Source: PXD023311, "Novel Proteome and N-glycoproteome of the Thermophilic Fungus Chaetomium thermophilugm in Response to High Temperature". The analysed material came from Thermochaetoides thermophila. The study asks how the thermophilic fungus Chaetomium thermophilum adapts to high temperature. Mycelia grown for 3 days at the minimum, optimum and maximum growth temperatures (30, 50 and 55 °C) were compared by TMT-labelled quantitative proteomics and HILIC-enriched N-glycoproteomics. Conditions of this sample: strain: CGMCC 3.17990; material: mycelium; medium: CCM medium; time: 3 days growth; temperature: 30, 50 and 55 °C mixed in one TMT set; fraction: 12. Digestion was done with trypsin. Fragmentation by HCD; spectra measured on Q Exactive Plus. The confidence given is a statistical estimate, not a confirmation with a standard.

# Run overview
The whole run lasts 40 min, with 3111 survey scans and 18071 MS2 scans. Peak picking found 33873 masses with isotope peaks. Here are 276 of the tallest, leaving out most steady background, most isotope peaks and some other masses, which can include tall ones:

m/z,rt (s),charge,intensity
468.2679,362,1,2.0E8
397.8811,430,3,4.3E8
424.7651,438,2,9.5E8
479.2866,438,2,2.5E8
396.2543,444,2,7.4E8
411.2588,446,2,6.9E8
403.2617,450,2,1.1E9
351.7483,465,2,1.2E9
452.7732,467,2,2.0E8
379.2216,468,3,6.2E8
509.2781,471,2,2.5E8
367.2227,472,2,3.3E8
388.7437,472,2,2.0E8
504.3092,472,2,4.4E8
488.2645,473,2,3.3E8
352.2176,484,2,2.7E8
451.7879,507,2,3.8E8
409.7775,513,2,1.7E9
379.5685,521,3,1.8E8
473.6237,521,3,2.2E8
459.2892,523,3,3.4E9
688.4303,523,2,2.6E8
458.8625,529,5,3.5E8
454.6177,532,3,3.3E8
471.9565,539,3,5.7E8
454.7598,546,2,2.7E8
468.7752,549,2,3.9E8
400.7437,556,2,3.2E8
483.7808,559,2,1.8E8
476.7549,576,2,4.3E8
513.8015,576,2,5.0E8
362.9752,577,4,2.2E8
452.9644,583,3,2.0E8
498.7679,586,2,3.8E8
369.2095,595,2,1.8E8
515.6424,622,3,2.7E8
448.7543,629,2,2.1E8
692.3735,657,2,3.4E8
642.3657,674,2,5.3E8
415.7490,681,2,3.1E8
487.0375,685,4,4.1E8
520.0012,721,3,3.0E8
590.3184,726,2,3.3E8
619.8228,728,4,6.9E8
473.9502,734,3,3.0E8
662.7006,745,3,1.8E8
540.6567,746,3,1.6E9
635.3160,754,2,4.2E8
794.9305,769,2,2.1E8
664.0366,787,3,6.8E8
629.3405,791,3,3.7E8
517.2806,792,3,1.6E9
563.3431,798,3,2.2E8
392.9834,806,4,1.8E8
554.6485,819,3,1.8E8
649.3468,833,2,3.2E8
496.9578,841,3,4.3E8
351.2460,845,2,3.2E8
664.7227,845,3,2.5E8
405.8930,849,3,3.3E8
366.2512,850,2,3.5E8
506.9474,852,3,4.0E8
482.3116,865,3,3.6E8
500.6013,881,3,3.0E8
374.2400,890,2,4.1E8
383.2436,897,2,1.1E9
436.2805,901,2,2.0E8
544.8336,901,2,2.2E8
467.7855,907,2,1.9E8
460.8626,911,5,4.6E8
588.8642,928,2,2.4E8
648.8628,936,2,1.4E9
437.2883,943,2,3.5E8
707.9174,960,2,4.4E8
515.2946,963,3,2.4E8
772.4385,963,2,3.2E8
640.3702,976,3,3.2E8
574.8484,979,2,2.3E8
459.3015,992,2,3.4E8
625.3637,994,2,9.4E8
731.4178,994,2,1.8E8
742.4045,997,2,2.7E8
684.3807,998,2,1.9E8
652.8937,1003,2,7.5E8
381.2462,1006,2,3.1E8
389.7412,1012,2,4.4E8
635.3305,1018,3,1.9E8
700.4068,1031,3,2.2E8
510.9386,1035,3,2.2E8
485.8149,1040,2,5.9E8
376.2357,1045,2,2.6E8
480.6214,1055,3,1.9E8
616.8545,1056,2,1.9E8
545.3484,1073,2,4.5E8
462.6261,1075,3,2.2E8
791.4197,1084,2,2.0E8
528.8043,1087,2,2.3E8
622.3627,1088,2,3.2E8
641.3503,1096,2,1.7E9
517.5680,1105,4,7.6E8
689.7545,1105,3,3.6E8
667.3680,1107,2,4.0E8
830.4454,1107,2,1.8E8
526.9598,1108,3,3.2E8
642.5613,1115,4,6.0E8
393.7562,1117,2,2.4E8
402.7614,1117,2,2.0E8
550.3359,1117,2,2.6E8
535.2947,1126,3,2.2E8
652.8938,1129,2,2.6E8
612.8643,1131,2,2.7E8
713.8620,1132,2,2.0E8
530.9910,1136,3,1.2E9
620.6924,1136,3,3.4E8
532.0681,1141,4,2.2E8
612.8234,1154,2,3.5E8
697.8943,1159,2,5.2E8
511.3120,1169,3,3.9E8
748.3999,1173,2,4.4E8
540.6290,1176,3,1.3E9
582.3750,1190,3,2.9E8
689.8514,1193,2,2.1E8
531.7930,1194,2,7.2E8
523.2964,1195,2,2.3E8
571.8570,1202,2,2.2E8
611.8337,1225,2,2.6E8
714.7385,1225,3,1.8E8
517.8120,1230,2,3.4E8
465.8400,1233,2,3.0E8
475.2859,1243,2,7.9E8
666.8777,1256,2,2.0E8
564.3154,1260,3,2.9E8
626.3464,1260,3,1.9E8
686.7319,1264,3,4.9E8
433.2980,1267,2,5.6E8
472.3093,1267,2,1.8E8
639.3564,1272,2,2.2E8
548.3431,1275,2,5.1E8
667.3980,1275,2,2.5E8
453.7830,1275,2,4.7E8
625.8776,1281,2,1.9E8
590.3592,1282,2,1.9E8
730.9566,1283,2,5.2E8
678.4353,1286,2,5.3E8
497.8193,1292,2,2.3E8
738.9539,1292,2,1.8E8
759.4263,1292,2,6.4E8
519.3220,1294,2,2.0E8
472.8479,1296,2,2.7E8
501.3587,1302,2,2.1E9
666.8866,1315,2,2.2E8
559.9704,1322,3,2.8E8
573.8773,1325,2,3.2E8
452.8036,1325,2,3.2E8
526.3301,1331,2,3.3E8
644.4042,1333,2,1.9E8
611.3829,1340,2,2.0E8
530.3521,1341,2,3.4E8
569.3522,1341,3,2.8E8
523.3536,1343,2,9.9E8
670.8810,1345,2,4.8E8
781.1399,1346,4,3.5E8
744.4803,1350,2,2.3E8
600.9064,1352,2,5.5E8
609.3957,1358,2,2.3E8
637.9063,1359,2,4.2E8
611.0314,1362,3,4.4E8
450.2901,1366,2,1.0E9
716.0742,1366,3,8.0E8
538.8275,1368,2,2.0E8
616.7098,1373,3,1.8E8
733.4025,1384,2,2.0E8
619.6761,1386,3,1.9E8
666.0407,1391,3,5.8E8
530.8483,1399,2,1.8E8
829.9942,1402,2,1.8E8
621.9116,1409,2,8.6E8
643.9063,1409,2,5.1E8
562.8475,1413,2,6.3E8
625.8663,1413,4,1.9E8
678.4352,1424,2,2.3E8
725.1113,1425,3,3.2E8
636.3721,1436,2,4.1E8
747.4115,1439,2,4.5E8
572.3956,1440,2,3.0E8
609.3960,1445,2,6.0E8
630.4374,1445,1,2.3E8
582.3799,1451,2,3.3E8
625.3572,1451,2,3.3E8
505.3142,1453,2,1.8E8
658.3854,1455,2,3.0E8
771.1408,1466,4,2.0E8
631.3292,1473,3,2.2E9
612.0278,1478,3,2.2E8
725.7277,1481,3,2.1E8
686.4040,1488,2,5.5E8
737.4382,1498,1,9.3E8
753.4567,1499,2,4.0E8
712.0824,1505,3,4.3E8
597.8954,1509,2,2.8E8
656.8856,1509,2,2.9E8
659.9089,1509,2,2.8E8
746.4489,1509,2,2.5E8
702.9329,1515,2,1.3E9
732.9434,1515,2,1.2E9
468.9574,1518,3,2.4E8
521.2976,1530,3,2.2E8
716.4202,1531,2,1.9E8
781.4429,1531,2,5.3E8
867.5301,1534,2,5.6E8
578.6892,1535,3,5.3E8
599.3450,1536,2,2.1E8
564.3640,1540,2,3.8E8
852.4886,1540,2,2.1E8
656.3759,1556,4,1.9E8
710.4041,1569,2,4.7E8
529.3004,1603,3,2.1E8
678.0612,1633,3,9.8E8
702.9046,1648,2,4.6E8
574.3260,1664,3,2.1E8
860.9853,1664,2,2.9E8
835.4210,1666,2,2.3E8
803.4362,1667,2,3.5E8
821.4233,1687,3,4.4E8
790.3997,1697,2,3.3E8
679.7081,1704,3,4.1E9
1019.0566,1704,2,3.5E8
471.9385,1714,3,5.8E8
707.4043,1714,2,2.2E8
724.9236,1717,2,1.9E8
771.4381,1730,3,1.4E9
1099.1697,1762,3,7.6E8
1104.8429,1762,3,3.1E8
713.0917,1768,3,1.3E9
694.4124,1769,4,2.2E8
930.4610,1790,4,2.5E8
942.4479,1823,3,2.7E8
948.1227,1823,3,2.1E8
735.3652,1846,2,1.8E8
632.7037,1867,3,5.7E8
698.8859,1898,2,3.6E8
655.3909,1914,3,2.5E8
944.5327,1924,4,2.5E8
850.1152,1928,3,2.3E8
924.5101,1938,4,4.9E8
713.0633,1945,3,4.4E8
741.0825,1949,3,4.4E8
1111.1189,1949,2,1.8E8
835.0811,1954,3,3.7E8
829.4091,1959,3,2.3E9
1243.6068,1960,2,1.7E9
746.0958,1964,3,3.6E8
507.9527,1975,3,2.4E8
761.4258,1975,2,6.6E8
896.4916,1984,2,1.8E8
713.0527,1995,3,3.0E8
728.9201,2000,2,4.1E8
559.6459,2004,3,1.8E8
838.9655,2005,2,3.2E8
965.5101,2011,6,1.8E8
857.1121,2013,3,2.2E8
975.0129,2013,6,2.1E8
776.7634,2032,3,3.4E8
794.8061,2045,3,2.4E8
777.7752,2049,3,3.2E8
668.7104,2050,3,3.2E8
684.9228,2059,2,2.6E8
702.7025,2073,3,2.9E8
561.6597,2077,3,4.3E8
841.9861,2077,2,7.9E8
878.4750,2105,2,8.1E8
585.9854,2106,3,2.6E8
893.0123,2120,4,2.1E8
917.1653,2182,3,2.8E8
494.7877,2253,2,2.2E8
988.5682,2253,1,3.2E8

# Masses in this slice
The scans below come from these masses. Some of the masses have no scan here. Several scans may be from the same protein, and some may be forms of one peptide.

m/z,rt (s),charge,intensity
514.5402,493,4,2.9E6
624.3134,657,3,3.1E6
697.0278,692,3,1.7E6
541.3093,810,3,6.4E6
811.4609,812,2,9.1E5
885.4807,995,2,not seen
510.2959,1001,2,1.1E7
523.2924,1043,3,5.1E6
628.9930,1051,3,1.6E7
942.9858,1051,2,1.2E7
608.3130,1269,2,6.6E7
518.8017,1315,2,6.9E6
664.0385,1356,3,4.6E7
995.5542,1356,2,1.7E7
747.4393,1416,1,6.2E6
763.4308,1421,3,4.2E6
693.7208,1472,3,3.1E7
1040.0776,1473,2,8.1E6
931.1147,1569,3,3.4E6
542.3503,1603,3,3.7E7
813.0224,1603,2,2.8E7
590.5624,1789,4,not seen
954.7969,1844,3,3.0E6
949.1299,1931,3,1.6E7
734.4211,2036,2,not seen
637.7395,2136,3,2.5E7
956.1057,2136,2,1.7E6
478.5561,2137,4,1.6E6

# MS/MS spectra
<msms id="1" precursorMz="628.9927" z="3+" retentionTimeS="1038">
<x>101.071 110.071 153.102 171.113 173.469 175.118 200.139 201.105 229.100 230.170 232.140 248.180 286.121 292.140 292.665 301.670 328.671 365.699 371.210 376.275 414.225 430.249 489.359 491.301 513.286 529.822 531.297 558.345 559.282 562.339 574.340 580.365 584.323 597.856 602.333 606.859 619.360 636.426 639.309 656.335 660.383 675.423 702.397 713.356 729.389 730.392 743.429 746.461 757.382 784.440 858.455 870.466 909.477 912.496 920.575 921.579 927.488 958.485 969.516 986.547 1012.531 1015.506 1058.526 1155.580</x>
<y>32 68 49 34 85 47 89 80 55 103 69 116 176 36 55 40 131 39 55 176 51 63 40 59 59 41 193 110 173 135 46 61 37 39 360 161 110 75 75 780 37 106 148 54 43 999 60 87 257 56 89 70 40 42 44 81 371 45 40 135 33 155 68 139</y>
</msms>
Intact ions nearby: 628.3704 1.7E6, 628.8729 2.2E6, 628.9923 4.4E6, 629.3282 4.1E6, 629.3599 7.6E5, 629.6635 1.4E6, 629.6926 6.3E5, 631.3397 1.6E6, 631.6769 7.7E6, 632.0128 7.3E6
Peptide candidates: {"(tmt)-AETAQPMGLTPPTEGR": 0.99}
Peak labels: 101.071 [immonium Q]; 171.113 [GL internal]; 175.118 [y1]; 201.105 [PM-CO internal]; 229.100 [PM internal]; 230.170 [intact tag]; 232.140 [y2]; 286.121 [PMG internal]; 328.671 [y6^2]; 430.249 [b2]; 513.286 [b3-H2O]; 531.297 [b3]; 559.282 [y5]; 574.340 [a4]; 584.323 [b4-H2O]; 602.333 [b4]; 639.309 [y6-NH3]; 656.335 [y6]; 702.397 [a5]; 730.392 [b5]; 757.382 [y7]; 870.466 [y8]; 909.477 [y9-H2O]; 927.488 [y9]; 958.485 [b7]; 1015.506 [b8]; 1058.526 [y10]; 1155.580 [y11]

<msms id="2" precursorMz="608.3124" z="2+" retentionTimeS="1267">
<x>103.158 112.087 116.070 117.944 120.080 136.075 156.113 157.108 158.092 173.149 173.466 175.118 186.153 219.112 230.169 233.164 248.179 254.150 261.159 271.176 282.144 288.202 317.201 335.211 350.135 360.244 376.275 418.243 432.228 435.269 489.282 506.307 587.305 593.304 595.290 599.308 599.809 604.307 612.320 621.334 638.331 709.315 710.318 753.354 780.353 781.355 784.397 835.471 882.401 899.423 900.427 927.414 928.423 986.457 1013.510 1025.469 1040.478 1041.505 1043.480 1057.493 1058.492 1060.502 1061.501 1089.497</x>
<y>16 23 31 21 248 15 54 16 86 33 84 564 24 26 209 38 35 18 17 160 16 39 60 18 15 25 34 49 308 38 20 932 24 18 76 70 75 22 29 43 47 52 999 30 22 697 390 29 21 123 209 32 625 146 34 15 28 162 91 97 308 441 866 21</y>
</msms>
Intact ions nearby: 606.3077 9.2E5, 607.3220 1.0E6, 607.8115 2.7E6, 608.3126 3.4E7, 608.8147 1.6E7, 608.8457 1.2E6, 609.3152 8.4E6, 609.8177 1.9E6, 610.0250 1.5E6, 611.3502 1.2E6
Peptide candidates: {"(tmt)-SDYDAFIR": 0.99}
Peak labels: 112.087 [immonium R-NH3]; 120.080 [immonium F]; 136.075 [immonium Y]; 157.108 [y1-H2O]; 158.092 [y1-NH3]; 175.118 [y1]; 219.112 [AF internal]; 230.169 [intact tag]; 233.164 [FI-CO internal]; 261.159 [FI internal]; 271.176 [y2-NH3]; 288.202 [y2]; 317.201 [b1]; 350.135 [YDA internal]; 418.243 [y3-NH3]; 432.228 [b2]; 435.269 [y3]; 489.282 [y4-NH3]; 506.307 [y4]; 595.290 [b3]; 599.308 [prec-H2O^2]; 599.809 [prec-H2O^2 13C]; 604.307 [y5-NH3]; 621.334 [y5]; 710.318 [b4]; 753.354 [a5]; 781.355 [b5]; 784.397 [y6]; 882.401 [y7-NH3]; 899.423 [y7]; 900.427 [a6]; 928.423 [b6]; 1013.510 [a7]; 1041.505 [b7]

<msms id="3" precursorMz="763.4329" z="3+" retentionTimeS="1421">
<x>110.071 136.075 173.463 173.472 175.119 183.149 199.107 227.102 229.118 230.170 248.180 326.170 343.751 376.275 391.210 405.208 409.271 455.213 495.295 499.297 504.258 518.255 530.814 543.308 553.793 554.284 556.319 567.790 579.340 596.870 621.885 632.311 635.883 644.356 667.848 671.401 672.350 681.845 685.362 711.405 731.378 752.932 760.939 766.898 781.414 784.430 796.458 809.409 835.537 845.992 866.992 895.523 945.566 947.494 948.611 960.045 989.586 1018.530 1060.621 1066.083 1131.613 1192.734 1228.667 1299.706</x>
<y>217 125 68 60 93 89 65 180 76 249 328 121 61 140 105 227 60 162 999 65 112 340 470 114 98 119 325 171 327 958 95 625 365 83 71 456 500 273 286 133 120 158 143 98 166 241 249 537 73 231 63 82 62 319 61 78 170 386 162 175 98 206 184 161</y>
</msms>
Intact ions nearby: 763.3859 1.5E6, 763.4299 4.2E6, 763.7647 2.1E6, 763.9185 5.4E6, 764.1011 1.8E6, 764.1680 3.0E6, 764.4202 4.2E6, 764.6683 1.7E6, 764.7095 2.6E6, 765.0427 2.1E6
Peptide candidates: {"(tmt)-K(tmt)VMGDAPIAYVEGPGGIR": 0.99}
Peak labels: 136.075 [immonium Y]; 175.119 [y1]; 229.118 [VE internal]; 230.170 [intact tag]; 343.751 [b2^2]; 409.271 [b3^2]; 495.295 [b5^2]; 499.297 [y5]; 530.814 [b6^2]; 556.319 [y6]; 579.340 [b7^2]; 635.883 [b8^2]; 671.401 [b9^2]; 685.362 [y7]; 752.932 [b10^2]; 784.430 [y8]; 866.992 [b12^2]; 947.494 [y9]; 989.586 [b5]; 1018.530 [y10]; 1060.621 [b6]; 1131.613 [y11]; 1228.667 [y12]; 1299.706 [y13]

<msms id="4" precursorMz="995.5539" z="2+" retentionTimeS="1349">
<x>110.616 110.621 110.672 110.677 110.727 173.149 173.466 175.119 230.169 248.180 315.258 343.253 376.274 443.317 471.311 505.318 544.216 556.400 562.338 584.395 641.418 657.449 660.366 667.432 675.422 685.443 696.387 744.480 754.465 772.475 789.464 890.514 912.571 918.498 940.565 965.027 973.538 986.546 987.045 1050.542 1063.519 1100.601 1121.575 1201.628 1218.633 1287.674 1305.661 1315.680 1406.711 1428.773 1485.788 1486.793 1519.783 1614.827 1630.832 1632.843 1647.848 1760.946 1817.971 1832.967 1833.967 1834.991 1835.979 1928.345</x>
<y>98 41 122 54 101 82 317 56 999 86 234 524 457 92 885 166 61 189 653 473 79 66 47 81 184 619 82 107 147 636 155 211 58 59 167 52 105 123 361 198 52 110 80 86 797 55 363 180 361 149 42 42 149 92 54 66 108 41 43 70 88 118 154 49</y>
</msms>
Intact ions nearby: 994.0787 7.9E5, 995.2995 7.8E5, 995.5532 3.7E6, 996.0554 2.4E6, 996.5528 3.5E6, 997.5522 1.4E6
Peptide candidates: {"(tmt)-LQLTSPAC(cam)TNIGEK(tmt)": 0.99}
Peak labels: 230.169 [intact tag]; 315.258 [a1]; 343.253 [b1]; 376.274 [y1]; 443.317 [a2]; 471.311 [b2]; 505.318 [y2]; 544.216 [PAC(cam)TN internal]; 556.400 [a3]; 562.338 [y3]; 584.395 [b3]; 657.449 [a4]; 667.432 [b4-H2O]; 675.422 [y4]; 685.443 [b4]; 744.480 [a5]; 754.465 [b5-H2O]; 772.475 [b5]; 789.464 [y5]; 890.514 [y6]; 912.571 [a7]; 940.565 [b7]; 986.546 [prec-H2O^2]; 987.045 [prec-NH3^2]; 1050.542 [y7]; 1100.601 [b8]; 1121.575 [y8]; 1218.633 [y9]; 1305.661 [y10]; 1315.680 [b10]; 1406.711 [y11]; 1428.773 [b11]; 1485.788 [b12]; 1486.793 [b12 13C]; 1519.783 [y12]; 1614.827 [b13]; 1630.832 [y13-NH3]; 1647.848 [y13]

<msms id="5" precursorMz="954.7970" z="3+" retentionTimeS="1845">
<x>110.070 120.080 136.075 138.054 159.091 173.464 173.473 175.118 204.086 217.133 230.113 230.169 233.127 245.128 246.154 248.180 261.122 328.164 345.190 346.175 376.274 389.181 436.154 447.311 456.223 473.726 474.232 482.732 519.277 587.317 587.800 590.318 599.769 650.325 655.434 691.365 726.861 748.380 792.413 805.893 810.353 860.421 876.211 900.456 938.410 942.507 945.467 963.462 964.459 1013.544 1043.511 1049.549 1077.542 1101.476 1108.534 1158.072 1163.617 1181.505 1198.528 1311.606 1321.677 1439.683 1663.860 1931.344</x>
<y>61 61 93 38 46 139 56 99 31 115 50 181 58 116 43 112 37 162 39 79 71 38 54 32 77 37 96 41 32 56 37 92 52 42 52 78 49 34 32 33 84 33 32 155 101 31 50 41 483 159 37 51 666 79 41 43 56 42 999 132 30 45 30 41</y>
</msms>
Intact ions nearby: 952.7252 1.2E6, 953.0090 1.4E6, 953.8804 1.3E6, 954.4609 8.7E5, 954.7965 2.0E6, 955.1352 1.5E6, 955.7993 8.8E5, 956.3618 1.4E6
Peptide candidates: {"(tmt)-AAM(ox)ATTGDLPFTQLPYQC(cam)FQEAR as its M+1 isotope": 0.99}
Peak labels: 120.080 [immonium F]; 136.075 [immonium Y]; 175.118 [y1]; 217.133 [PF-CO internal]; 230.113 [TQ internal]; 230.169 [intact tag]; 233.127 [PY-CO internal]; 245.128 [PF internal]; 246.154 [y2]; 261.122 [PY internal]; 328.164 [PFT-H2O internal]; 346.175 [PFT internal]; 389.181 [PYQ internal]; 474.232 [PFTQ internal]; 519.277 [b3]; 587.317 [PFTQL internal]; 590.318 [b4]; 599.769 [y9^2]; 650.325 [y5]; 691.365 [b5]; 792.413 [b6]; 810.353 [y6]; 900.456 [b8-CH4SO]; 938.410 [y7]; 964.459 [b8]; 1013.544 [b9-CH4SO]; 1049.549 [a9]; 1077.542 [b9]; 1101.476 [y8]; 1181.505 [y9-NH3]; 1198.528 [y9]; 1311.606 [y10]; 1321.677 [b11]; 1439.683 [y11]; 1663.860 [b14]

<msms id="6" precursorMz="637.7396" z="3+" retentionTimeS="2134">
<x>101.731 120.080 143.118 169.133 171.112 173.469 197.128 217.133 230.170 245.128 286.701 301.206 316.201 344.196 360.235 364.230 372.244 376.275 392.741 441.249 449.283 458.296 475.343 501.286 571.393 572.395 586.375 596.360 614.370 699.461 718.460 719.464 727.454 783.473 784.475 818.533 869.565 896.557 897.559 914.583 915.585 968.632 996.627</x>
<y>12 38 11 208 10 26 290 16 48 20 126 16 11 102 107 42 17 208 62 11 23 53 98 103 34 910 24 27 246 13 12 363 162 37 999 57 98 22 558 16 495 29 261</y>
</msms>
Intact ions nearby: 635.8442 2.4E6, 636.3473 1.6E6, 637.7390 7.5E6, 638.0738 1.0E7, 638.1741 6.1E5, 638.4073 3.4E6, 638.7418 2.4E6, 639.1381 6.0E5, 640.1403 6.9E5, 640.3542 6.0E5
Peptide candidates: {"(tmt)-AAELLGLVPVFPVK(tmt)": 0.99}
Peak labels: 120.080 [immonium F]; 143.118 [LG-CO internal]; 169.133 [VP-CO internal]; 171.112 [LG internal]; 197.128 [VP internal]; 217.133 [FP-CO internal]; 230.170 [intact tag]; 245.128 [FP internal]; 286.701 [y3^2]; 301.206 [b1]; 344.196 [PVF internal]; 360.235 [y4^2]; 372.244 [b2]; 376.275 [y1]; 441.249 [PVFP internal]; 458.296 [y6^2]; 475.343 [y2]; 501.286 [b3]; 572.395 [y3]; 586.375 [a4]; 596.360 [b4-H2O]; 614.370 [b4]; 699.461 [a5]; 719.464 [y4]; 727.454 [b5]; 784.475 [b6]; 818.533 [y5]; 869.565 [a7]; 897.559 [b7]; 915.585 [y6]; 968.632 [a8]; 996.627 [b8]

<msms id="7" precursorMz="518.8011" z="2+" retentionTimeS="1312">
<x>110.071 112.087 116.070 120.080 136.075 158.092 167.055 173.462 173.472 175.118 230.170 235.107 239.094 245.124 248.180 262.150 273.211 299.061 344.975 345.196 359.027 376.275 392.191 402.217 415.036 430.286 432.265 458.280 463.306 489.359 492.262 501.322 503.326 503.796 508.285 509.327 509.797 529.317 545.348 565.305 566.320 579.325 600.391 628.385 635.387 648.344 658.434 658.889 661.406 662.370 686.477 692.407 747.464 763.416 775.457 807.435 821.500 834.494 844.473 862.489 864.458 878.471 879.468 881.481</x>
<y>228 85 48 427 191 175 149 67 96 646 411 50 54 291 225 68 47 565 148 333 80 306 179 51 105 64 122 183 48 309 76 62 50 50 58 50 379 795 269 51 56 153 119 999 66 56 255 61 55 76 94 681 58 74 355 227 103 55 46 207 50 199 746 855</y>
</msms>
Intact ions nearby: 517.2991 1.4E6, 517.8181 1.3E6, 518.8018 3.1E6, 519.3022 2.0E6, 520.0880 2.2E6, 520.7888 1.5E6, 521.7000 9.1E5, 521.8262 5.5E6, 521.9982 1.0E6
Peptide candidates: {"(tmt)-DLAVFSR": 0.99}
Peak labels: 112.087 [immonium R-NH3]; 120.080 [immonium F]; 158.092 [y1-NH3]; 175.118 [y1]; 230.170 [intact tag]; 235.107 [FS internal]; 245.124 [y2-NH3]; 262.150 [y2]; 345.196 [b1]; 392.191 [y3-NH3]; 430.286 [a2]; 458.280 [b2]; 501.322 [a3]; 508.285 [y4]; 509.797 [prec-H2O^2]; 529.317 [b3]; 579.325 [y5]; 600.391 [a4]; 628.385 [b4]; 692.407 [y6]; 747.464 [a5]; 775.457 [b5]; 834.494 [a6]; 844.473 [b6-H2O]; 862.489 [b6]

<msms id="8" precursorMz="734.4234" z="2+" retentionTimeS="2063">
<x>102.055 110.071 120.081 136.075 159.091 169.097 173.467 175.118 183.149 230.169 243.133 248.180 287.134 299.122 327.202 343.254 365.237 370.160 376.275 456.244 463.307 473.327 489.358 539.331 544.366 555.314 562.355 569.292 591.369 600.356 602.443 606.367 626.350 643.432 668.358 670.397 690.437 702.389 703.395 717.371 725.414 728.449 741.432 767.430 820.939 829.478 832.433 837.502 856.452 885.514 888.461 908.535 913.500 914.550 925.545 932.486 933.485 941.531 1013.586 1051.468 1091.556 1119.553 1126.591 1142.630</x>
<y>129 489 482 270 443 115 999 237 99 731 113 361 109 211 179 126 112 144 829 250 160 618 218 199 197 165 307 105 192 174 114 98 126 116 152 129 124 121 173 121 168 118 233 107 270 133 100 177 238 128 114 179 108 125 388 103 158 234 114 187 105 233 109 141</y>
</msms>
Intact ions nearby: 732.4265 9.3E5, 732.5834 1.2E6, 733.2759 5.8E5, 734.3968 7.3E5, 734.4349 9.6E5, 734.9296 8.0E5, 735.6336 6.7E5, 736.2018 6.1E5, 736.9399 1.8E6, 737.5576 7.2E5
Peptide candidates: no confident match

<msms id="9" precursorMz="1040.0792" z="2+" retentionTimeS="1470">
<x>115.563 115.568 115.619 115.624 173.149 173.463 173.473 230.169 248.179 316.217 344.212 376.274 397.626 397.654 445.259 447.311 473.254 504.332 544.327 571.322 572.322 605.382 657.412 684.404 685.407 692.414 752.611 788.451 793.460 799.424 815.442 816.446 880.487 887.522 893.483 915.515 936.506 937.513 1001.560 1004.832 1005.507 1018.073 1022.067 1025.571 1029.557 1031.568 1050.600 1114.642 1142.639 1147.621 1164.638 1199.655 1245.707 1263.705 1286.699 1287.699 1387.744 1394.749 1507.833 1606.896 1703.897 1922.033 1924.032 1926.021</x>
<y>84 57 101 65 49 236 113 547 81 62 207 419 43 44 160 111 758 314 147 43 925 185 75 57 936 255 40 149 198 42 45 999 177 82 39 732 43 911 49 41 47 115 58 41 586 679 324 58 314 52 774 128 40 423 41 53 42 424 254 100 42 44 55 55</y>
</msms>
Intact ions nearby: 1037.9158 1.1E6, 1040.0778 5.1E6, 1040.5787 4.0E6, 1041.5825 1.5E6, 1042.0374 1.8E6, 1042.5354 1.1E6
Peptide candidates: {"(tmt)-NEVLMVNIGSTSTGAK(tmt)": 0.99}
Peak labels: 230.169 [intact tag]; 316.217 [a1]; 344.212 [b1]; 376.274 [y1]; 445.259 [a2]; 447.311 [y2]; 473.254 [b2]; 504.332 [y3]; 544.327 [a3]; 572.322 [b3]; 605.382 [y4]; 657.412 [a4]; 685.407 [b4]; 692.414 [y5]; 788.451 [a5]; 793.460 [y6]; 799.424 [b5-NH3]; 816.446 [b5]; 880.487 [y7]; 887.522 [a6]; 915.515 [b6]; 937.513 [y8]; 1001.560 [a7]; 1029.557 [b7]; 1031.568 [prec-NH3^2]; 1050.600 [y9]; 1114.642 [a8]; 1142.639 [b8]; 1147.621 [y10-NH3]; 1164.638 [y10]; 1199.655 [b9]; 1245.707 [y11-H2O]; 1263.705 [y11]; 1286.699 [b10]; 1287.699 [b10 13C]; 1387.744 [b11]; 1394.749 [y12]; 1507.833 [y13]; 1606.896 [y14]

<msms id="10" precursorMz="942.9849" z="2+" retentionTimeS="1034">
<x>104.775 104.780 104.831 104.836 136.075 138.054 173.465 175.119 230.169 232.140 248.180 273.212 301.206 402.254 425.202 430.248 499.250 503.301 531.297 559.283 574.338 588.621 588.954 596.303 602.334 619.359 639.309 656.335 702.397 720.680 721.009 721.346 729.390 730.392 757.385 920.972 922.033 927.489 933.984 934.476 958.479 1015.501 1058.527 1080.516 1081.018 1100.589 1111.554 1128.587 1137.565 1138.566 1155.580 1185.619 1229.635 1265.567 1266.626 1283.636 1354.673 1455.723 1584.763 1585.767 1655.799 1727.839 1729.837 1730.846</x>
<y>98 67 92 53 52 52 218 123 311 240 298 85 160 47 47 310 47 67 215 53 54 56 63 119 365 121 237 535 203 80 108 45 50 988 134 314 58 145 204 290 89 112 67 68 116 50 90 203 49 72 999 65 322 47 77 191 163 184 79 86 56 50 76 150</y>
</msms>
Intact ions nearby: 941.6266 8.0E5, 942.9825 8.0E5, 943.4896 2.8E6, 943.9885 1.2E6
Same neutral mass as scan 1, in a different charge state and at about the same time. Recurring here: scan 1's y1, y2, y5, y6, y7, y9, y10 and y11.
Peptide candidates: {"(tmt)-AETAQPMGLTPPTEGR": 0.99}
Peak labels: 175.119 [y1]; 230.169 [intact tag]; 232.140 [y2]; 273.212 [a1]; 301.206 [b1]; 402.254 [a2]; 425.202 [PPTE internal]; 430.248 [b2]; 503.301 [a3]; 531.297 [b3]; 559.283 [y5]; 574.338 [a4]; 602.334 [b4]; 639.309 [y6-NH3]; 656.335 [y6]; 702.397 [a5]; 730.392 [b5]; 757.385 [y7]; 927.489 [y9]; 933.984 [prec-H2O^2]; 934.476 [prec-NH3^2]; 958.479 [b7]; 1015.501 [b8]; 1058.527 [y10]; 1100.589 [a9]; 1111.554 [b9-NH3]; 1128.587 [b9]; 1137.565 [y11-H2O]; 1155.580 [y11]; 1229.635 [b10]; 1283.636 [y12]; 1354.673 [y13]; 1455.723 [y14]; 1584.763 [y15]; 1585.767 [y15 13C]

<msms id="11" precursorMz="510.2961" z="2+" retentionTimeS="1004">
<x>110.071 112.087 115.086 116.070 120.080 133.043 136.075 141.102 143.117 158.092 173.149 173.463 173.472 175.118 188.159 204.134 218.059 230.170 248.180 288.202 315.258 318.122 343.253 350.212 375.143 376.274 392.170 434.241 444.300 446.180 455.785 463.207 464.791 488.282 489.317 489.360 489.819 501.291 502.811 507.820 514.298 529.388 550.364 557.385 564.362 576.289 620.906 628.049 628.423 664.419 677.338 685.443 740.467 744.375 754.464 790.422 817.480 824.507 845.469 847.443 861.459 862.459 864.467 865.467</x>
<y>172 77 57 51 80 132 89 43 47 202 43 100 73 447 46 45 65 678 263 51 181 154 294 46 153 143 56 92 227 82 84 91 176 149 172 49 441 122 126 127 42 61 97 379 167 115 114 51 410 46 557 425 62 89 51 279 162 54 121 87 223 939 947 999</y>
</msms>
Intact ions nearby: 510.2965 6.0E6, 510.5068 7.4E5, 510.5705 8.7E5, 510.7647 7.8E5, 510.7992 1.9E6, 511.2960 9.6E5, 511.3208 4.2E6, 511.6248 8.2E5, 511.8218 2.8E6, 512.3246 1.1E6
Peptide candidates: {"(tmt)-LTLAGC(cam)R": 0.90}
Peak labels: 112.087 [immonium R-NH3]; 133.043 [immonium C(cam)]; 158.092 [y1-NH3]; 175.118 [y1]; 230.170 [intact tag]; 315.258 [a1]; 318.122 [y2-NH3]; 343.253 [b1]; 375.143 [y3-NH3]; 392.170 [y3]; 444.300 [b2]; 446.180 [y4-NH3]; 463.207 [y4]; 501.291 [prec-H2O^2]; 529.388 [a3]; 557.385 [b3]; 576.289 [y5]; 628.423 [b4]; 677.338 [y6]; 685.443 [b5]; 817.480 [a6]; 845.469 [b6]

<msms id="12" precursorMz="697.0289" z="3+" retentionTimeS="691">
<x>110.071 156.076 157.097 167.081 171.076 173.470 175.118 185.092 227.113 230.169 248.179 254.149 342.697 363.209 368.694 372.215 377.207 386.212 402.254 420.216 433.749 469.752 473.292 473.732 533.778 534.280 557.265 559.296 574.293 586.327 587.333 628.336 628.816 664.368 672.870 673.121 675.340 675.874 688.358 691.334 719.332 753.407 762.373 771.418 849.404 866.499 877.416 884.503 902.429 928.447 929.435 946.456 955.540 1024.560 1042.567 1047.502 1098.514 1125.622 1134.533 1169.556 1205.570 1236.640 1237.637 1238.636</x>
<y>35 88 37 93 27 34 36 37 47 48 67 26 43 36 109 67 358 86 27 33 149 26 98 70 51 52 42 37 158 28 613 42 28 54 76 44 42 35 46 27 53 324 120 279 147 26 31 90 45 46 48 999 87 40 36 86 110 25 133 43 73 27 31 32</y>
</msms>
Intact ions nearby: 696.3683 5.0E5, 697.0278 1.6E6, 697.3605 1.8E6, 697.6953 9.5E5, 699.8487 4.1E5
Peptide candidates: {"(tmt)-TAANPSLASTPSSTPTNSR": 0.99}
Peak labels: 157.097 [PS-CO internal]; 167.081 [PS-H2O internal]; 175.118 [y1]; 185.092 [PS internal]; 230.169 [intact tag]; 402.254 [b2]; 473.292 [b3]; 473.732 [y9^2]; 557.265 [y5-NH3]; 574.293 [y5]; 587.333 [b4]; 675.340 [y6]; 753.407 [b6-H2O]; 762.373 [y7]; 771.418 [b6]; 849.404 [y8]; 866.499 [b7-H2O]; 884.503 [b7]; 928.447 [y9-H2O]; 929.435 [y9-NH3]; 946.456 [y9]; 955.540 [b8]; 1024.560 [b9-H2O]; 1042.567 [b9]; 1047.502 [y10]; 1134.533 [y11]; 1205.570 [y12]

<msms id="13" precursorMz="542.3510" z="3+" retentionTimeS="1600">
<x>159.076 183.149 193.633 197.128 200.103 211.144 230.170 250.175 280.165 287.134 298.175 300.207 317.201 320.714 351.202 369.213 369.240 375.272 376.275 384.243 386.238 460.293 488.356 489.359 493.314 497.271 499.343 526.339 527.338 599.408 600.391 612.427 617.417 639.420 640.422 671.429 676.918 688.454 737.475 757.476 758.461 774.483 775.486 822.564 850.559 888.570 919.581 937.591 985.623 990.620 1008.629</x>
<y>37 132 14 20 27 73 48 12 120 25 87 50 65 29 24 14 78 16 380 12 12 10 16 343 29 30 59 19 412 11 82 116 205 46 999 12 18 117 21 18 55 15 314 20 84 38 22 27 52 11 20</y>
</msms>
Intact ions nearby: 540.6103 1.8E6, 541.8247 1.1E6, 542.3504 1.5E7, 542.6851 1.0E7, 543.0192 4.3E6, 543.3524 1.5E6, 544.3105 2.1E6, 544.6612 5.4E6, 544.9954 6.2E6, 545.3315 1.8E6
Peptide candidates: {"(tmt)-SPIIPISAQLK(tmt)": 0.99}
Peak labels: 159.076 [SA internal]; 183.149 [PI-CO internal]; 200.103 [AQ internal]; 211.144 [PI internal]; 230.170 [intact tag]; 280.165 [PIS-H2O internal]; 287.134 [SAQ internal]; 298.175 [PIS internal]; 317.201 [b1]; 369.213 [PISA internal]; 376.275 [y1]; 489.359 [y2]; 493.314 [y7^2]; 497.271 [PISAQ internal]; 499.343 [a3]; 527.338 [b3]; 599.408 [y3-H2O]; 600.391 [y3-NH3]; 612.427 [a4]; 617.417 [y3]; 640.422 [b4]; 671.429 [y4-NH3]; 688.454 [y4]; 737.475 [b5]; 757.476 [y5-H2O]; 758.461 [y5-NH3]; 775.486 [y5]; 822.564 [a6]; 850.559 [b6]; 888.570 [y6]; 919.581 [b7-H2O]; 937.591 [b7]; 985.623 [y7]; 990.620 [b8-H2O]; 1008.629 [b8]

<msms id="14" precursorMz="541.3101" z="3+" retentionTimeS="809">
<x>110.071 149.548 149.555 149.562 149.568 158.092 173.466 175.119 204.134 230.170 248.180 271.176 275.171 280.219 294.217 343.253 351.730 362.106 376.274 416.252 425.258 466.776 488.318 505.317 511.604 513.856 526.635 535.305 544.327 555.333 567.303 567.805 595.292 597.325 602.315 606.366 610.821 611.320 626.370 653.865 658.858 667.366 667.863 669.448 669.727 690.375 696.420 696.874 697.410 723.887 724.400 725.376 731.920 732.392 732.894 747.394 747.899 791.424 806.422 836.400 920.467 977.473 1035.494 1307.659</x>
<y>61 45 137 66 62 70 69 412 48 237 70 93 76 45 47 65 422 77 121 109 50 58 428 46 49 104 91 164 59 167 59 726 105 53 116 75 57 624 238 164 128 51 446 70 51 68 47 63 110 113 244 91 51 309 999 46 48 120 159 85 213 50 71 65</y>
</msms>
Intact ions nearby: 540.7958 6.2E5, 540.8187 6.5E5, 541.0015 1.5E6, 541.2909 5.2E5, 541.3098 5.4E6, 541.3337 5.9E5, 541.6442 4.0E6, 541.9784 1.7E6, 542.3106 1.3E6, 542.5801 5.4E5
Peptide candidates: {"(tmt)-K(tmt)DETSDSILR": 0.99}
Peak labels: 158.092 [y1-NH3]; 175.119 [y1]; 230.170 [intact tag]; 271.176 [y2-NH3]; 294.217 [b1^2]; 351.730 [b2^2]; 416.252 [b3^2]; 466.776 [b4^2]; 488.318 [y4]; 535.305 [prec-H2O^3]; 567.805 [b6^2]; 602.315 [b7-H2O^2]; 611.320 [b7^2]; 658.858 [b8-H2O^2]; 667.863 [b8^2]; 690.375 [y6]; 724.400 [b9^2]; 791.424 [y7]; 920.467 [y8]; 1035.494 [y9]

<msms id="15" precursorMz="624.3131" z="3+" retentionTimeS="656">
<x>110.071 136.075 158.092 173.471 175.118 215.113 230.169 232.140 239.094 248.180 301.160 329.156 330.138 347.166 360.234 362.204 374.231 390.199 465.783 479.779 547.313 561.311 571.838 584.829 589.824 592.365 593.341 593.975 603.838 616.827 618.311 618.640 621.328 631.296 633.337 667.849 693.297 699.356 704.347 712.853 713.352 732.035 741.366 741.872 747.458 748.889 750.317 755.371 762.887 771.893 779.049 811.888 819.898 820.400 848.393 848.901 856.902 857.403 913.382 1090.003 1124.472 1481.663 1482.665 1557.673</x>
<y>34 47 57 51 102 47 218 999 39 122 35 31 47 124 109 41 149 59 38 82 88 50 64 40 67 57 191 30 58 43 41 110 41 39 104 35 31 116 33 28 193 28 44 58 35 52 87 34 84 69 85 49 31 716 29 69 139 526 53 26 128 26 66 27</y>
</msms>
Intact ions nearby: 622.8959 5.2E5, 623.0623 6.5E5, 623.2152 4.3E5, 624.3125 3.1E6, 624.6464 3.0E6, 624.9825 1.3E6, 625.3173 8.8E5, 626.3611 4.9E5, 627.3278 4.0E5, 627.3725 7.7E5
Peptide candidates: {"(tmt)-C(cam)K(tmt)PNYGSC(cam)VN(deam)GR": 0.99}
Peak labels: 136.075 [immonium Y]; 158.092 [y1-NH3]; 175.118 [y1]; 215.113 [y2-NH3]; 230.169 [intact tag]; 232.140 [y2]; 329.156 [y3-H2O]; 330.138 [y3-NH3]; 347.166 [y3]; 362.204 [a1]; 374.231 [b2^2]; 390.199 [b1]; 479.779 [b4^2]; 561.311 [b5^2]; 589.824 [b6^2]; 618.311 [prec-H2O^3]; 618.640 [prec-NH3^3]; 633.337 [b7^2]; 693.297 [y6]; 704.347 [b8-H2O^2]; 713.352 [b8^2]; 741.366 [y11^2]; 741.872 [y11^2 13C]; 747.458 [b2]; 750.317 [y7]; 762.887 [b9^2]; 811.888 [b10-NH3^2]; 820.400 [b10^2]; 913.382 [y8]; 1124.472 [y10]

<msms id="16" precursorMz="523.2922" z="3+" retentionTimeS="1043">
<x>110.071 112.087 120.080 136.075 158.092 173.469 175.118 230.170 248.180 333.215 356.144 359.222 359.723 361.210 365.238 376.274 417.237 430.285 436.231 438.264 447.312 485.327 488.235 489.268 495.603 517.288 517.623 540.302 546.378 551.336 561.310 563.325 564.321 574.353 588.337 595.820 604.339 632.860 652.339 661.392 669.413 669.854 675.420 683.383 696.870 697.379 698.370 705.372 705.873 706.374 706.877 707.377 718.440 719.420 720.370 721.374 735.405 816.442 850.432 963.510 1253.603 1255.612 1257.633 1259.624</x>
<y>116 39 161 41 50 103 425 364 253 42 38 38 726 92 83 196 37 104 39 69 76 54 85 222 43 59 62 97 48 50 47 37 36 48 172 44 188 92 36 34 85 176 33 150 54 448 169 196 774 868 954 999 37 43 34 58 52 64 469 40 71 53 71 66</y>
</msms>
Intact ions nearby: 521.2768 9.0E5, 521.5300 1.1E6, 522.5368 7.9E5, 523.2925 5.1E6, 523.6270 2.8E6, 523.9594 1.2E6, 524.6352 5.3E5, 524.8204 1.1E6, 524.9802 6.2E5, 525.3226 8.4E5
Peptide candidates: {"(tmt)-MQVFDK(tmt)GER": 0.99}
Peak labels: 112.087 [immonium R-NH3]; 120.080 [immonium F]; 158.092 [y1-NH3]; 175.118 [y1]; 230.170 [intact tag]; 333.215 [a1]; 359.723 [y4^2]; 361.210 [b1]; 417.237 [y5^2]; 489.268 [b2]; 517.288 [prec-H2O^3]; 517.623 [prec-H2O^3 13C]; 540.302 [y7^2]; 588.337 [b3]; 595.820 [y8-NH3^2]; 632.860 [b7^2]; 697.379 [b8^2]; 718.440 [y4]; 735.405 [b4]; 816.442 [y5-NH3]; 850.432 [b5]; 963.510 [y6-NH3]

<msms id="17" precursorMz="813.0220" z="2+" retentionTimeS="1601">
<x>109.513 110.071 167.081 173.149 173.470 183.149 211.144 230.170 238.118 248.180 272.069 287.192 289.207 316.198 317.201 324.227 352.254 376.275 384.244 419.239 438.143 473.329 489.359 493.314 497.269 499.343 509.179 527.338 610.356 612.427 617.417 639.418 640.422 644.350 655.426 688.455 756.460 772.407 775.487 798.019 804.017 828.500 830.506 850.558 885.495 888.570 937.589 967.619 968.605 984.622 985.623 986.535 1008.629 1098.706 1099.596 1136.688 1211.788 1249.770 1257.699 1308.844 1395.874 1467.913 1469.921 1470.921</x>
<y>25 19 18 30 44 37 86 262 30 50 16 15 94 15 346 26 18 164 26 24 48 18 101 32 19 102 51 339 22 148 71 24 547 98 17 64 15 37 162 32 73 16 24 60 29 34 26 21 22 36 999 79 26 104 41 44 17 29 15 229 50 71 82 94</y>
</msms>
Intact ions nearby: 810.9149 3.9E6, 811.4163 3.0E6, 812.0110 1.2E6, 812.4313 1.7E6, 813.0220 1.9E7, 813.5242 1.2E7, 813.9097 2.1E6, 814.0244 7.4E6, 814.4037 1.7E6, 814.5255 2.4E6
Same neutral mass as scan 13, at another charge and at about the same time. Recurring here: that scan's y1, y2, y3, y4, y5, y6, y7 and y7^2.
Peptide candidates: {"(tmt)-SPIIPISAQLK(tmt)": 0.99}
Peak labels: 183.149 [PI-CO internal]; 211.144 [PI internal]; 230.170 [intact tag]; 289.207 [a1]; 317.201 [b1]; 324.227 [PII internal]; 376.275 [y1]; 489.359 [y2]; 493.314 [y7^2]; 497.269 [PISAQ internal]; 499.343 [a3]; 527.338 [b3]; 610.356 [PISAQL internal]; 612.427 [a4]; 617.417 [y3]; 640.422 [b4]; 688.455 [y4]; 775.487 [y5]; 804.017 [prec-H2O^2]; 850.558 [b6]; 888.570 [y6]; 937.589 [b7]; 967.619 [y7-H2O]; 985.623 [y7]; 1008.629 [b8]; 1098.706 [y8]; 1136.688 [b9]; 1211.788 [y9]; 1249.770 [b10]; 1308.844 [y10]

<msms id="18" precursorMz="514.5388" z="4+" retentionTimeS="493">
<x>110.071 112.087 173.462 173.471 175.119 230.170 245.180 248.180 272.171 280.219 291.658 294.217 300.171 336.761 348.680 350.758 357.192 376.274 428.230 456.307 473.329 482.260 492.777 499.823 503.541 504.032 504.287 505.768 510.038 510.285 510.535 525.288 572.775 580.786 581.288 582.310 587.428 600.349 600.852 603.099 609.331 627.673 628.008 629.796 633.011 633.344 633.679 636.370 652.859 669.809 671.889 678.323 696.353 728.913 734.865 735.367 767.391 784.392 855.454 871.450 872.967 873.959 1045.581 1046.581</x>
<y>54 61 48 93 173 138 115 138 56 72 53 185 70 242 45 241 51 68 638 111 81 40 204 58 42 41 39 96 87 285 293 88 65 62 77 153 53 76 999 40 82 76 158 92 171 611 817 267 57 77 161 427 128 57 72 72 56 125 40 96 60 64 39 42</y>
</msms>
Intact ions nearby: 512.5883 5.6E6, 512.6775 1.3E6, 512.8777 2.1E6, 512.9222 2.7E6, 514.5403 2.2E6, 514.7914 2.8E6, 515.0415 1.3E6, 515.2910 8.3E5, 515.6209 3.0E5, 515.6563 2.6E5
Peptide candidates: {"(tmt)-K(tmt)LPNSSDAANGPNRR": 0.99}
Peak labels: 112.087 [immonium R-NH3]; 175.119 [y1]; 230.170 [intact tag]; 291.658 [y5-NH3^2]; 294.217 [b1^2]; 300.171 [y5^2]; 348.680 [y6-NH3^2]; 350.758 [b2^2]; 357.192 [y6^2]; 428.230 [y8^2]; 456.307 [b4^2]; 499.823 [b5^2]; 510.038 [prec-H2O^4]; 510.285 [prec-NH3^4]; 510.535 [prec-NH3^4 13C]; 525.288 [y4-NH3]; 572.775 [y11^2]; 582.310 [y5-NH3]; 587.428 [b1]; 600.852 [b7^2]; 629.796 [y12^2]; 636.370 [b8^2]; 669.809 [y13-NH3^2]; 671.889 [b9^2]; 678.323 [y13^2]; 696.353 [y6-NH3]; 728.913 [b10^2]; 734.865 [y14^2]; 735.367 [y14^2 13C]; 767.391 [y7-NH3]; 855.454 [y8]

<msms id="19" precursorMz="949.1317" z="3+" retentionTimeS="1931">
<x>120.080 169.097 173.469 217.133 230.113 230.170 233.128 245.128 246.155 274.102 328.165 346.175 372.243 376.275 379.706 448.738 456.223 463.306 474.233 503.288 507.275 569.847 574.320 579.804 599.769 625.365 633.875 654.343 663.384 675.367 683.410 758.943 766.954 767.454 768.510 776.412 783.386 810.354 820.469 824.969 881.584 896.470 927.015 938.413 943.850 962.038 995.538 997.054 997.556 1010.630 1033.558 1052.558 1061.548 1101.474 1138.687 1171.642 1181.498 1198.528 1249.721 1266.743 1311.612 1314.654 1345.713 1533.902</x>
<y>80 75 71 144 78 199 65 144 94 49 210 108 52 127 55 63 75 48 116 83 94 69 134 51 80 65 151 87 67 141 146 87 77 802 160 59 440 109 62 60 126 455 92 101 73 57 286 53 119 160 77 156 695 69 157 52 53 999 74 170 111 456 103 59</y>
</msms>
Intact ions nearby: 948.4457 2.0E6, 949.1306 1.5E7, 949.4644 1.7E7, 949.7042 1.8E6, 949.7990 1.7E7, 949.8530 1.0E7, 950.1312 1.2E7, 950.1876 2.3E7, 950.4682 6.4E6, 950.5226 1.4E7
Peptide candidates: {"(tmt)-AAMATTGDLPFTQLPYQC(cam)FQEAR": 0.99}
Peak labels: 120.080 [immonium F]; 230.170 [intact tag]; 246.155 [y2]; 274.102 [TGD internal]; 328.165 [PFT-H2O internal]; 346.175 [PFT internal]; 372.243 [b2]; 474.233 [PFTQ internal]; 503.288 [b3]; 574.320 [b4]; 599.769 [y9^2]; 675.367 [b5]; 776.412 [b6]; 810.354 [y6]; 938.413 [y7]; 1033.558 [a9]; 1061.548 [b9]; 1101.474 [y8]; 1181.498 [y9-NH3]; 1198.528 [y9]; 1311.612 [y10]

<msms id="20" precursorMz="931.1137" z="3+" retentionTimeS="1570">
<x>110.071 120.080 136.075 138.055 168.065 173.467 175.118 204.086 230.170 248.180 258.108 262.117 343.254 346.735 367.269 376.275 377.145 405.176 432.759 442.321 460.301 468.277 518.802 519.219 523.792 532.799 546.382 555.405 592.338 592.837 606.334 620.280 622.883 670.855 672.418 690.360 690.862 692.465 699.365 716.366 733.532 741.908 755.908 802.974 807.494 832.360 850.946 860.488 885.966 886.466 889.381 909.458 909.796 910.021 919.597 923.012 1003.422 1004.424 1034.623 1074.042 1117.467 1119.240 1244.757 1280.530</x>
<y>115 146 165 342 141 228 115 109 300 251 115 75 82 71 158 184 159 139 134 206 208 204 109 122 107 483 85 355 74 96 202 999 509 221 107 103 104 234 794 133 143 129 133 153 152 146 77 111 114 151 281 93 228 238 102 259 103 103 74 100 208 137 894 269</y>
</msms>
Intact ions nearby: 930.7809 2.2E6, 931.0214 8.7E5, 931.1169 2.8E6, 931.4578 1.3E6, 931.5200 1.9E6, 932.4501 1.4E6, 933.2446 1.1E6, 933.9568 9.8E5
Peptide candidates: {"(tmt)-IVLHN(deam)GAEFEGIYNNGPDPTSC(cam)R as its M+1 isotope": 0.90}
Peak labels: 110.071 [immonium H]; 120.080 [immonium F]; 136.075 [immonium Y]; 175.118 [y1]; 230.170 [intact tag]; 258.108 [GAE internal]; 262.117 [y4^2]; 343.254 [b1]; 346.735 [b4^2]; 405.176 [GAEF internal]; 432.759 [b6^2]; 442.321 [b2]; 468.277 [b7^2]; 523.792 [b8-H2O^2]; 532.799 [b8^2]; 555.405 [b3]; 606.334 [b9^2]; 620.280 [y5]; 670.855 [b10^2]; 690.360 [b11-H2O^2]; 690.862 [b11-H2O^2 13C]; 692.465 [b4]; 699.365 [b11^2]; 755.908 [b12^2]; 807.494 [b5]; 832.360 [y7]; 889.381 [y8]; 1003.422 [y9]; 1004.424 [y9 13C]; 1117.467 [y10]; 1280.530 [y11]

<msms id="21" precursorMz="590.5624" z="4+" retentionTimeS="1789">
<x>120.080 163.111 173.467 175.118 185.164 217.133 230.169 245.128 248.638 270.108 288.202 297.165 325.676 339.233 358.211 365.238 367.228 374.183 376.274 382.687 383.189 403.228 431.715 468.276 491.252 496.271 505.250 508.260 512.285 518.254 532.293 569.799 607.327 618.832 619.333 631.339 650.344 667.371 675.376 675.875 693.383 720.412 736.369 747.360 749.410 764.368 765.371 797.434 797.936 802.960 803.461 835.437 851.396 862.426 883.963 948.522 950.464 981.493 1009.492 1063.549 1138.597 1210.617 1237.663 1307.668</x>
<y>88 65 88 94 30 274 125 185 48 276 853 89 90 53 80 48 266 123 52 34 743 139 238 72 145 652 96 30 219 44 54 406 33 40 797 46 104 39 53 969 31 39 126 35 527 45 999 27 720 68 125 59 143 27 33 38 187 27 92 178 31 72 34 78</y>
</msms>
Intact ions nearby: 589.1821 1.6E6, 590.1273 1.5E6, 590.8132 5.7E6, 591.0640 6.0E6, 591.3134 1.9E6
Peptide candidates: {"(tmt)-HEPGDPFLVDYIDDLRAR as its M+2 isotope": 0.65}
Peak labels: 120.080 [immonium F]; 175.118 [y1]; 230.169 [intact tag]; 248.638 [b2^2]; 270.108 [PGD internal]; 297.165 [b3^2]; 325.676 [b4^2]; 339.233 [a1]; 358.211 [PFL internal]; 367.228 [b1]; 374.183 [b5-H2O^2]; 383.189 [b5^2]; 431.715 [b6^2]; 468.276 [a2]; 491.252 [LVDY internal]; 496.271 [b2]; 505.250 [b7^2]; 650.344 [b4]; 747.360 [b5-H2O]; 765.371 [b5]; 862.426 [b6]; 981.493 [a7]; 1009.492 [b7]

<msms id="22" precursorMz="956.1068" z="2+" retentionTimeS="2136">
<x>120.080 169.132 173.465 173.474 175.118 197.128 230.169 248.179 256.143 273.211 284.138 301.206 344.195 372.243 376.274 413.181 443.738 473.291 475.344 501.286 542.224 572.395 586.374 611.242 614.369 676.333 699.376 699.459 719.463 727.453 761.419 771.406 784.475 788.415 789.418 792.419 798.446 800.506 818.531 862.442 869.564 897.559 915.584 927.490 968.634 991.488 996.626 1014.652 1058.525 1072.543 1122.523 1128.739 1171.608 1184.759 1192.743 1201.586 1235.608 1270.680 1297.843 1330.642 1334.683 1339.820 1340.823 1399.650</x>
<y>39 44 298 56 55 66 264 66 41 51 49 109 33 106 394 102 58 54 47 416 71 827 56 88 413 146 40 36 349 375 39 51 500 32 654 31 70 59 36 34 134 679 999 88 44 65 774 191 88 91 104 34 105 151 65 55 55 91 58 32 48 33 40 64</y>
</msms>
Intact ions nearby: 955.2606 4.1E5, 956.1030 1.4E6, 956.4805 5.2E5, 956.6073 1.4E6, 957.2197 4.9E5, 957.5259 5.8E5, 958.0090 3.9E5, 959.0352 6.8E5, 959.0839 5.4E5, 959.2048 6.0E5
Same neutral mass as scan 6, in a different charge state and at about the same time. The peaks in common include that scan's b7, b8, y1, y2, y3, y4, y5 and y6.
Peptide candidates: {"(tmt)-AAELLGLVPVFPVK(tmt)": 0.99}
Peak labels: 120.080 [immonium F]; 169.132 [VP-CO internal]; 197.128 [VP internal]; 230.169 [intact tag]; 273.211 [a1]; 301.206 [b1]; 344.195 [PVF internal]; 372.243 [b2]; 376.274 [y1]; 473.291 [a3]; 475.344 [y2]; 501.286 [b3]; 572.395 [y3]; 586.374 [a4]; 614.369 [b4]; 699.459 [a5]; 719.463 [y4]; 727.453 [b5]; 784.475 [b6]; 818.531 [y5]; 869.564 [a7]; 897.559 [b7]; 915.584 [y6]; 968.634 [a8]; 996.626 [b8]; 1014.652 [y7]; 1184.759 [y9]; 1192.743 [b10]; 1297.843 [y10]; 1339.820 [b11]; 1340.823 [b11 13C]

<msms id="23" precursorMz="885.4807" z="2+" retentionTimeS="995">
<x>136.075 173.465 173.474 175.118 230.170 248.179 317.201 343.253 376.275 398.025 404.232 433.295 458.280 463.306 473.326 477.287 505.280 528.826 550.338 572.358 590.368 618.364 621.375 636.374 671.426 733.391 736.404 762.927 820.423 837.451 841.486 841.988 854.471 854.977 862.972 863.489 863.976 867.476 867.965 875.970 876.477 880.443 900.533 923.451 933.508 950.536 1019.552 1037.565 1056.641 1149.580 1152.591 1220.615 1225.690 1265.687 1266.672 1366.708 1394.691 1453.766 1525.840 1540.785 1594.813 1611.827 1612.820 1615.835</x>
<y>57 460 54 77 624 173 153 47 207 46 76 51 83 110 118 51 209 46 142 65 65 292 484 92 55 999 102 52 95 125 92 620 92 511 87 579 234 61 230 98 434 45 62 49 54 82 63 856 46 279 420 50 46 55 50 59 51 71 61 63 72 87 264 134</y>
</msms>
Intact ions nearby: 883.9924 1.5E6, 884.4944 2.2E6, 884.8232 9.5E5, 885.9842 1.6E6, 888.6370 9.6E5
Peptide candidates: {"(tmt)-SSTLN(deam)SLTDASSK(tmt)": 0.99}
Peak labels: 230.170 [intact tag]; 317.201 [b1]; 376.275 [y1]; 404.232 [b2]; 463.306 [y2]; 477.287 [a3]; 505.280 [b3]; 550.338 [y3]; 590.368 [a4]; 618.364 [b4]; 621.375 [y4]; 733.391 [b5]; 736.404 [y5]; 820.423 [b6]; 837.451 [y6]; 876.477 [prec-H2O^2]; 933.508 [b7]; 950.536 [y7]; 1019.552 [y8-H2O]; 1037.565 [y8]; 1149.580 [b9]; 1152.591 [y9]; 1220.615 [b10]; 1394.691 [b12]; 1453.766 [y12]

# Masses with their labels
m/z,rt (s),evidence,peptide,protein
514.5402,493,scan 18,(tmt)-K(tmt)LPNSSDAANGPNRR,LsmAD domain-containing protein (G0S224)
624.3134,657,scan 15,(tmt)-C(cam)K(tmt)PNYGSC(cam)VN(deam)GR,Putative GTP-binding protein (G0SDR3)
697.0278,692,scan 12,(tmt)-TAANPSLASTPSSTPTNSR,LsmAD domain-containing protein (G0S224)
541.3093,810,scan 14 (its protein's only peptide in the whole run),(tmt)-K(tmt)DETSDSILR,DUF7624 domain-containing protein (G0SCS6) (rests on one peptide)
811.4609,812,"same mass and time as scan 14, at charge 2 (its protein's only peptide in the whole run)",(tmt)-K(tmt)DETSDSILR,DUF7624 domain-containing protein (G0SCS6) (rests on one peptide)
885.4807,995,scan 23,(tmt)-SSTLN(deam)SLTDASSK(tmt),Putative GTP-binding protein (G0SDR3)
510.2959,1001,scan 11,(tmt)-LTLAGC(cam)R,Uncharacterized protein (G0SH65)
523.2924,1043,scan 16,(tmt)-MQVFDK(tmt)GER,Large ribosomal subunit protein mL38 (G0S7V2)
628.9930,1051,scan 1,(tmt)-AETAQPMGLTPPTEGR,Peptide hydrolase (G0S7N9)
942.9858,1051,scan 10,(tmt)-AETAQPMGLTPPTEGR,Peptide hydrolase (G0S7N9)
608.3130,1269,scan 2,(tmt)-SDYDAFIR,Peptide hydrolase (G0S7N9)
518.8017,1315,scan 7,(tmt)-DLAVFSR,Uncharacterized protein (G0SH65)
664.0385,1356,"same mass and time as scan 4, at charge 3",(tmt)-LQLTSPAC(cam)TNIGEK(tmt),Eukaryotic translation initiation factor 2 subunit gamma (G0SBQ1)
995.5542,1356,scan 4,(tmt)-LQLTSPAC(cam)TNIGEK(tmt),Eukaryotic translation initiation factor 2 subunit gamma (G0SBQ1)
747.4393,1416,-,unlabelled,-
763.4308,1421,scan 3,(tmt)-K(tmt)VMGDAPIAYVEGPGGIR,Putative GTP-binding protein (G0SDR3)
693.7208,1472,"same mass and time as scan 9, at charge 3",(tmt)-NEVLMVNIGSTSTGAK(tmt),Eukaryotic translation initiation factor 2 subunit gamma (G0SBQ1)
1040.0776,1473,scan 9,(tmt)-NEVLMVNIGSTSTGAK(tmt),Eukaryotic translation initiation factor 2 subunit gamma (G0SBQ1)
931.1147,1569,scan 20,(tmt)-IVLHN(deam)GAEFEGIYNNGPDPTSC(cam)R as its M+1 isotope,LsmAD domain-containing protein (G0S224)
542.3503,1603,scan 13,(tmt)-SPIIPISAQLK(tmt),Eukaryotic translation initiation factor 2 subunit gamma (G0SBQ1)
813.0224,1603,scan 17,(tmt)-SPIIPISAQLK(tmt),Eukaryotic translation initiation factor 2 subunit gamma (G0SBQ1)
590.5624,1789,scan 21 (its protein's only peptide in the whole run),(tmt)-HEPGDPFLVDYIDDLRAR as its M+2 isotope (uncertain),"Oxidoreductase-like protein (G0S5G2), if the peptide is right (rests on one peptide)"
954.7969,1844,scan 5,(tmt)-AAM(ox)ATTGDLPFTQLPYQC(cam)FQEAR as its M+1 isotope,Large ribosomal subunit protein mL38 (G0S7V2)
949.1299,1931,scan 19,(tmt)-AAMATTGDLPFTQLPYQC(cam)FQEAR,Large ribosomal subunit protein mL38 (G0S7V2)
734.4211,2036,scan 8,unlabelled,-
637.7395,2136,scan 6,(tmt)-AAELLGLVPVFPVK(tmt),Putative GTP-binding protein (G0SDR3)
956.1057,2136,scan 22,(tmt)-AAELLGLVPVFPVK(tmt),Putative GTP-binding protein (G0SDR3)
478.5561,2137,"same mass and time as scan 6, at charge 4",(tmt)-AAELLGLVPVFPVK(tmt),Putative GTP-binding protein (G0SDR3)

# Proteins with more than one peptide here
- Scans 1, 2 and 10: 2 peptides of Peptide hydrolase (CTHT_0037000, G0S7N9, Chaetomium thermophilum). These scans cover residues 142-157 and 416-423 of its 528 residues.
- Scans 3, 6, 15, 22 and 23: 4 peptides of Putative GTP-binding protein (CTHT_0052700, G0SDR3, Chaetomium thermophilum). These scans cover residues 18-30, 63-74, 331-344 and 379-396 of its 417 residues.
- Scans 4, 9, 13 and 17: 3 peptides of Eukaryotic translation initiation factor 2 subunit gamma (CTHT_0054370, G0SBQ1, Chaetomium thermophilum). These scans cover residues 264-274, 445-460 and 471-484 of its 513 residues.
- Scans 5, 16 and 19: 2 peptides of Large ribosomal subunit protein mL38 (CTHT_0028920, G0S7V2, Chaetomium thermophilum). These scans cover residues 104-126 and 280-288 of its 499 residues.
- Scans 7 and 11: 2 peptides of Uncharacterized protein (CTHT_0068880, G0SH65, Chaetomium thermophilum). These scans cover residues 190-196 and 539-545 of its 784 residues.
- Scans 12, 18 and 20: 3 peptides of LsmAD domain-containing protein (CTHT_0015730, G0S224, Chaetomium thermophilum). These scans cover residues 10-28, 93-115 and 123-137 of its 1092 residues.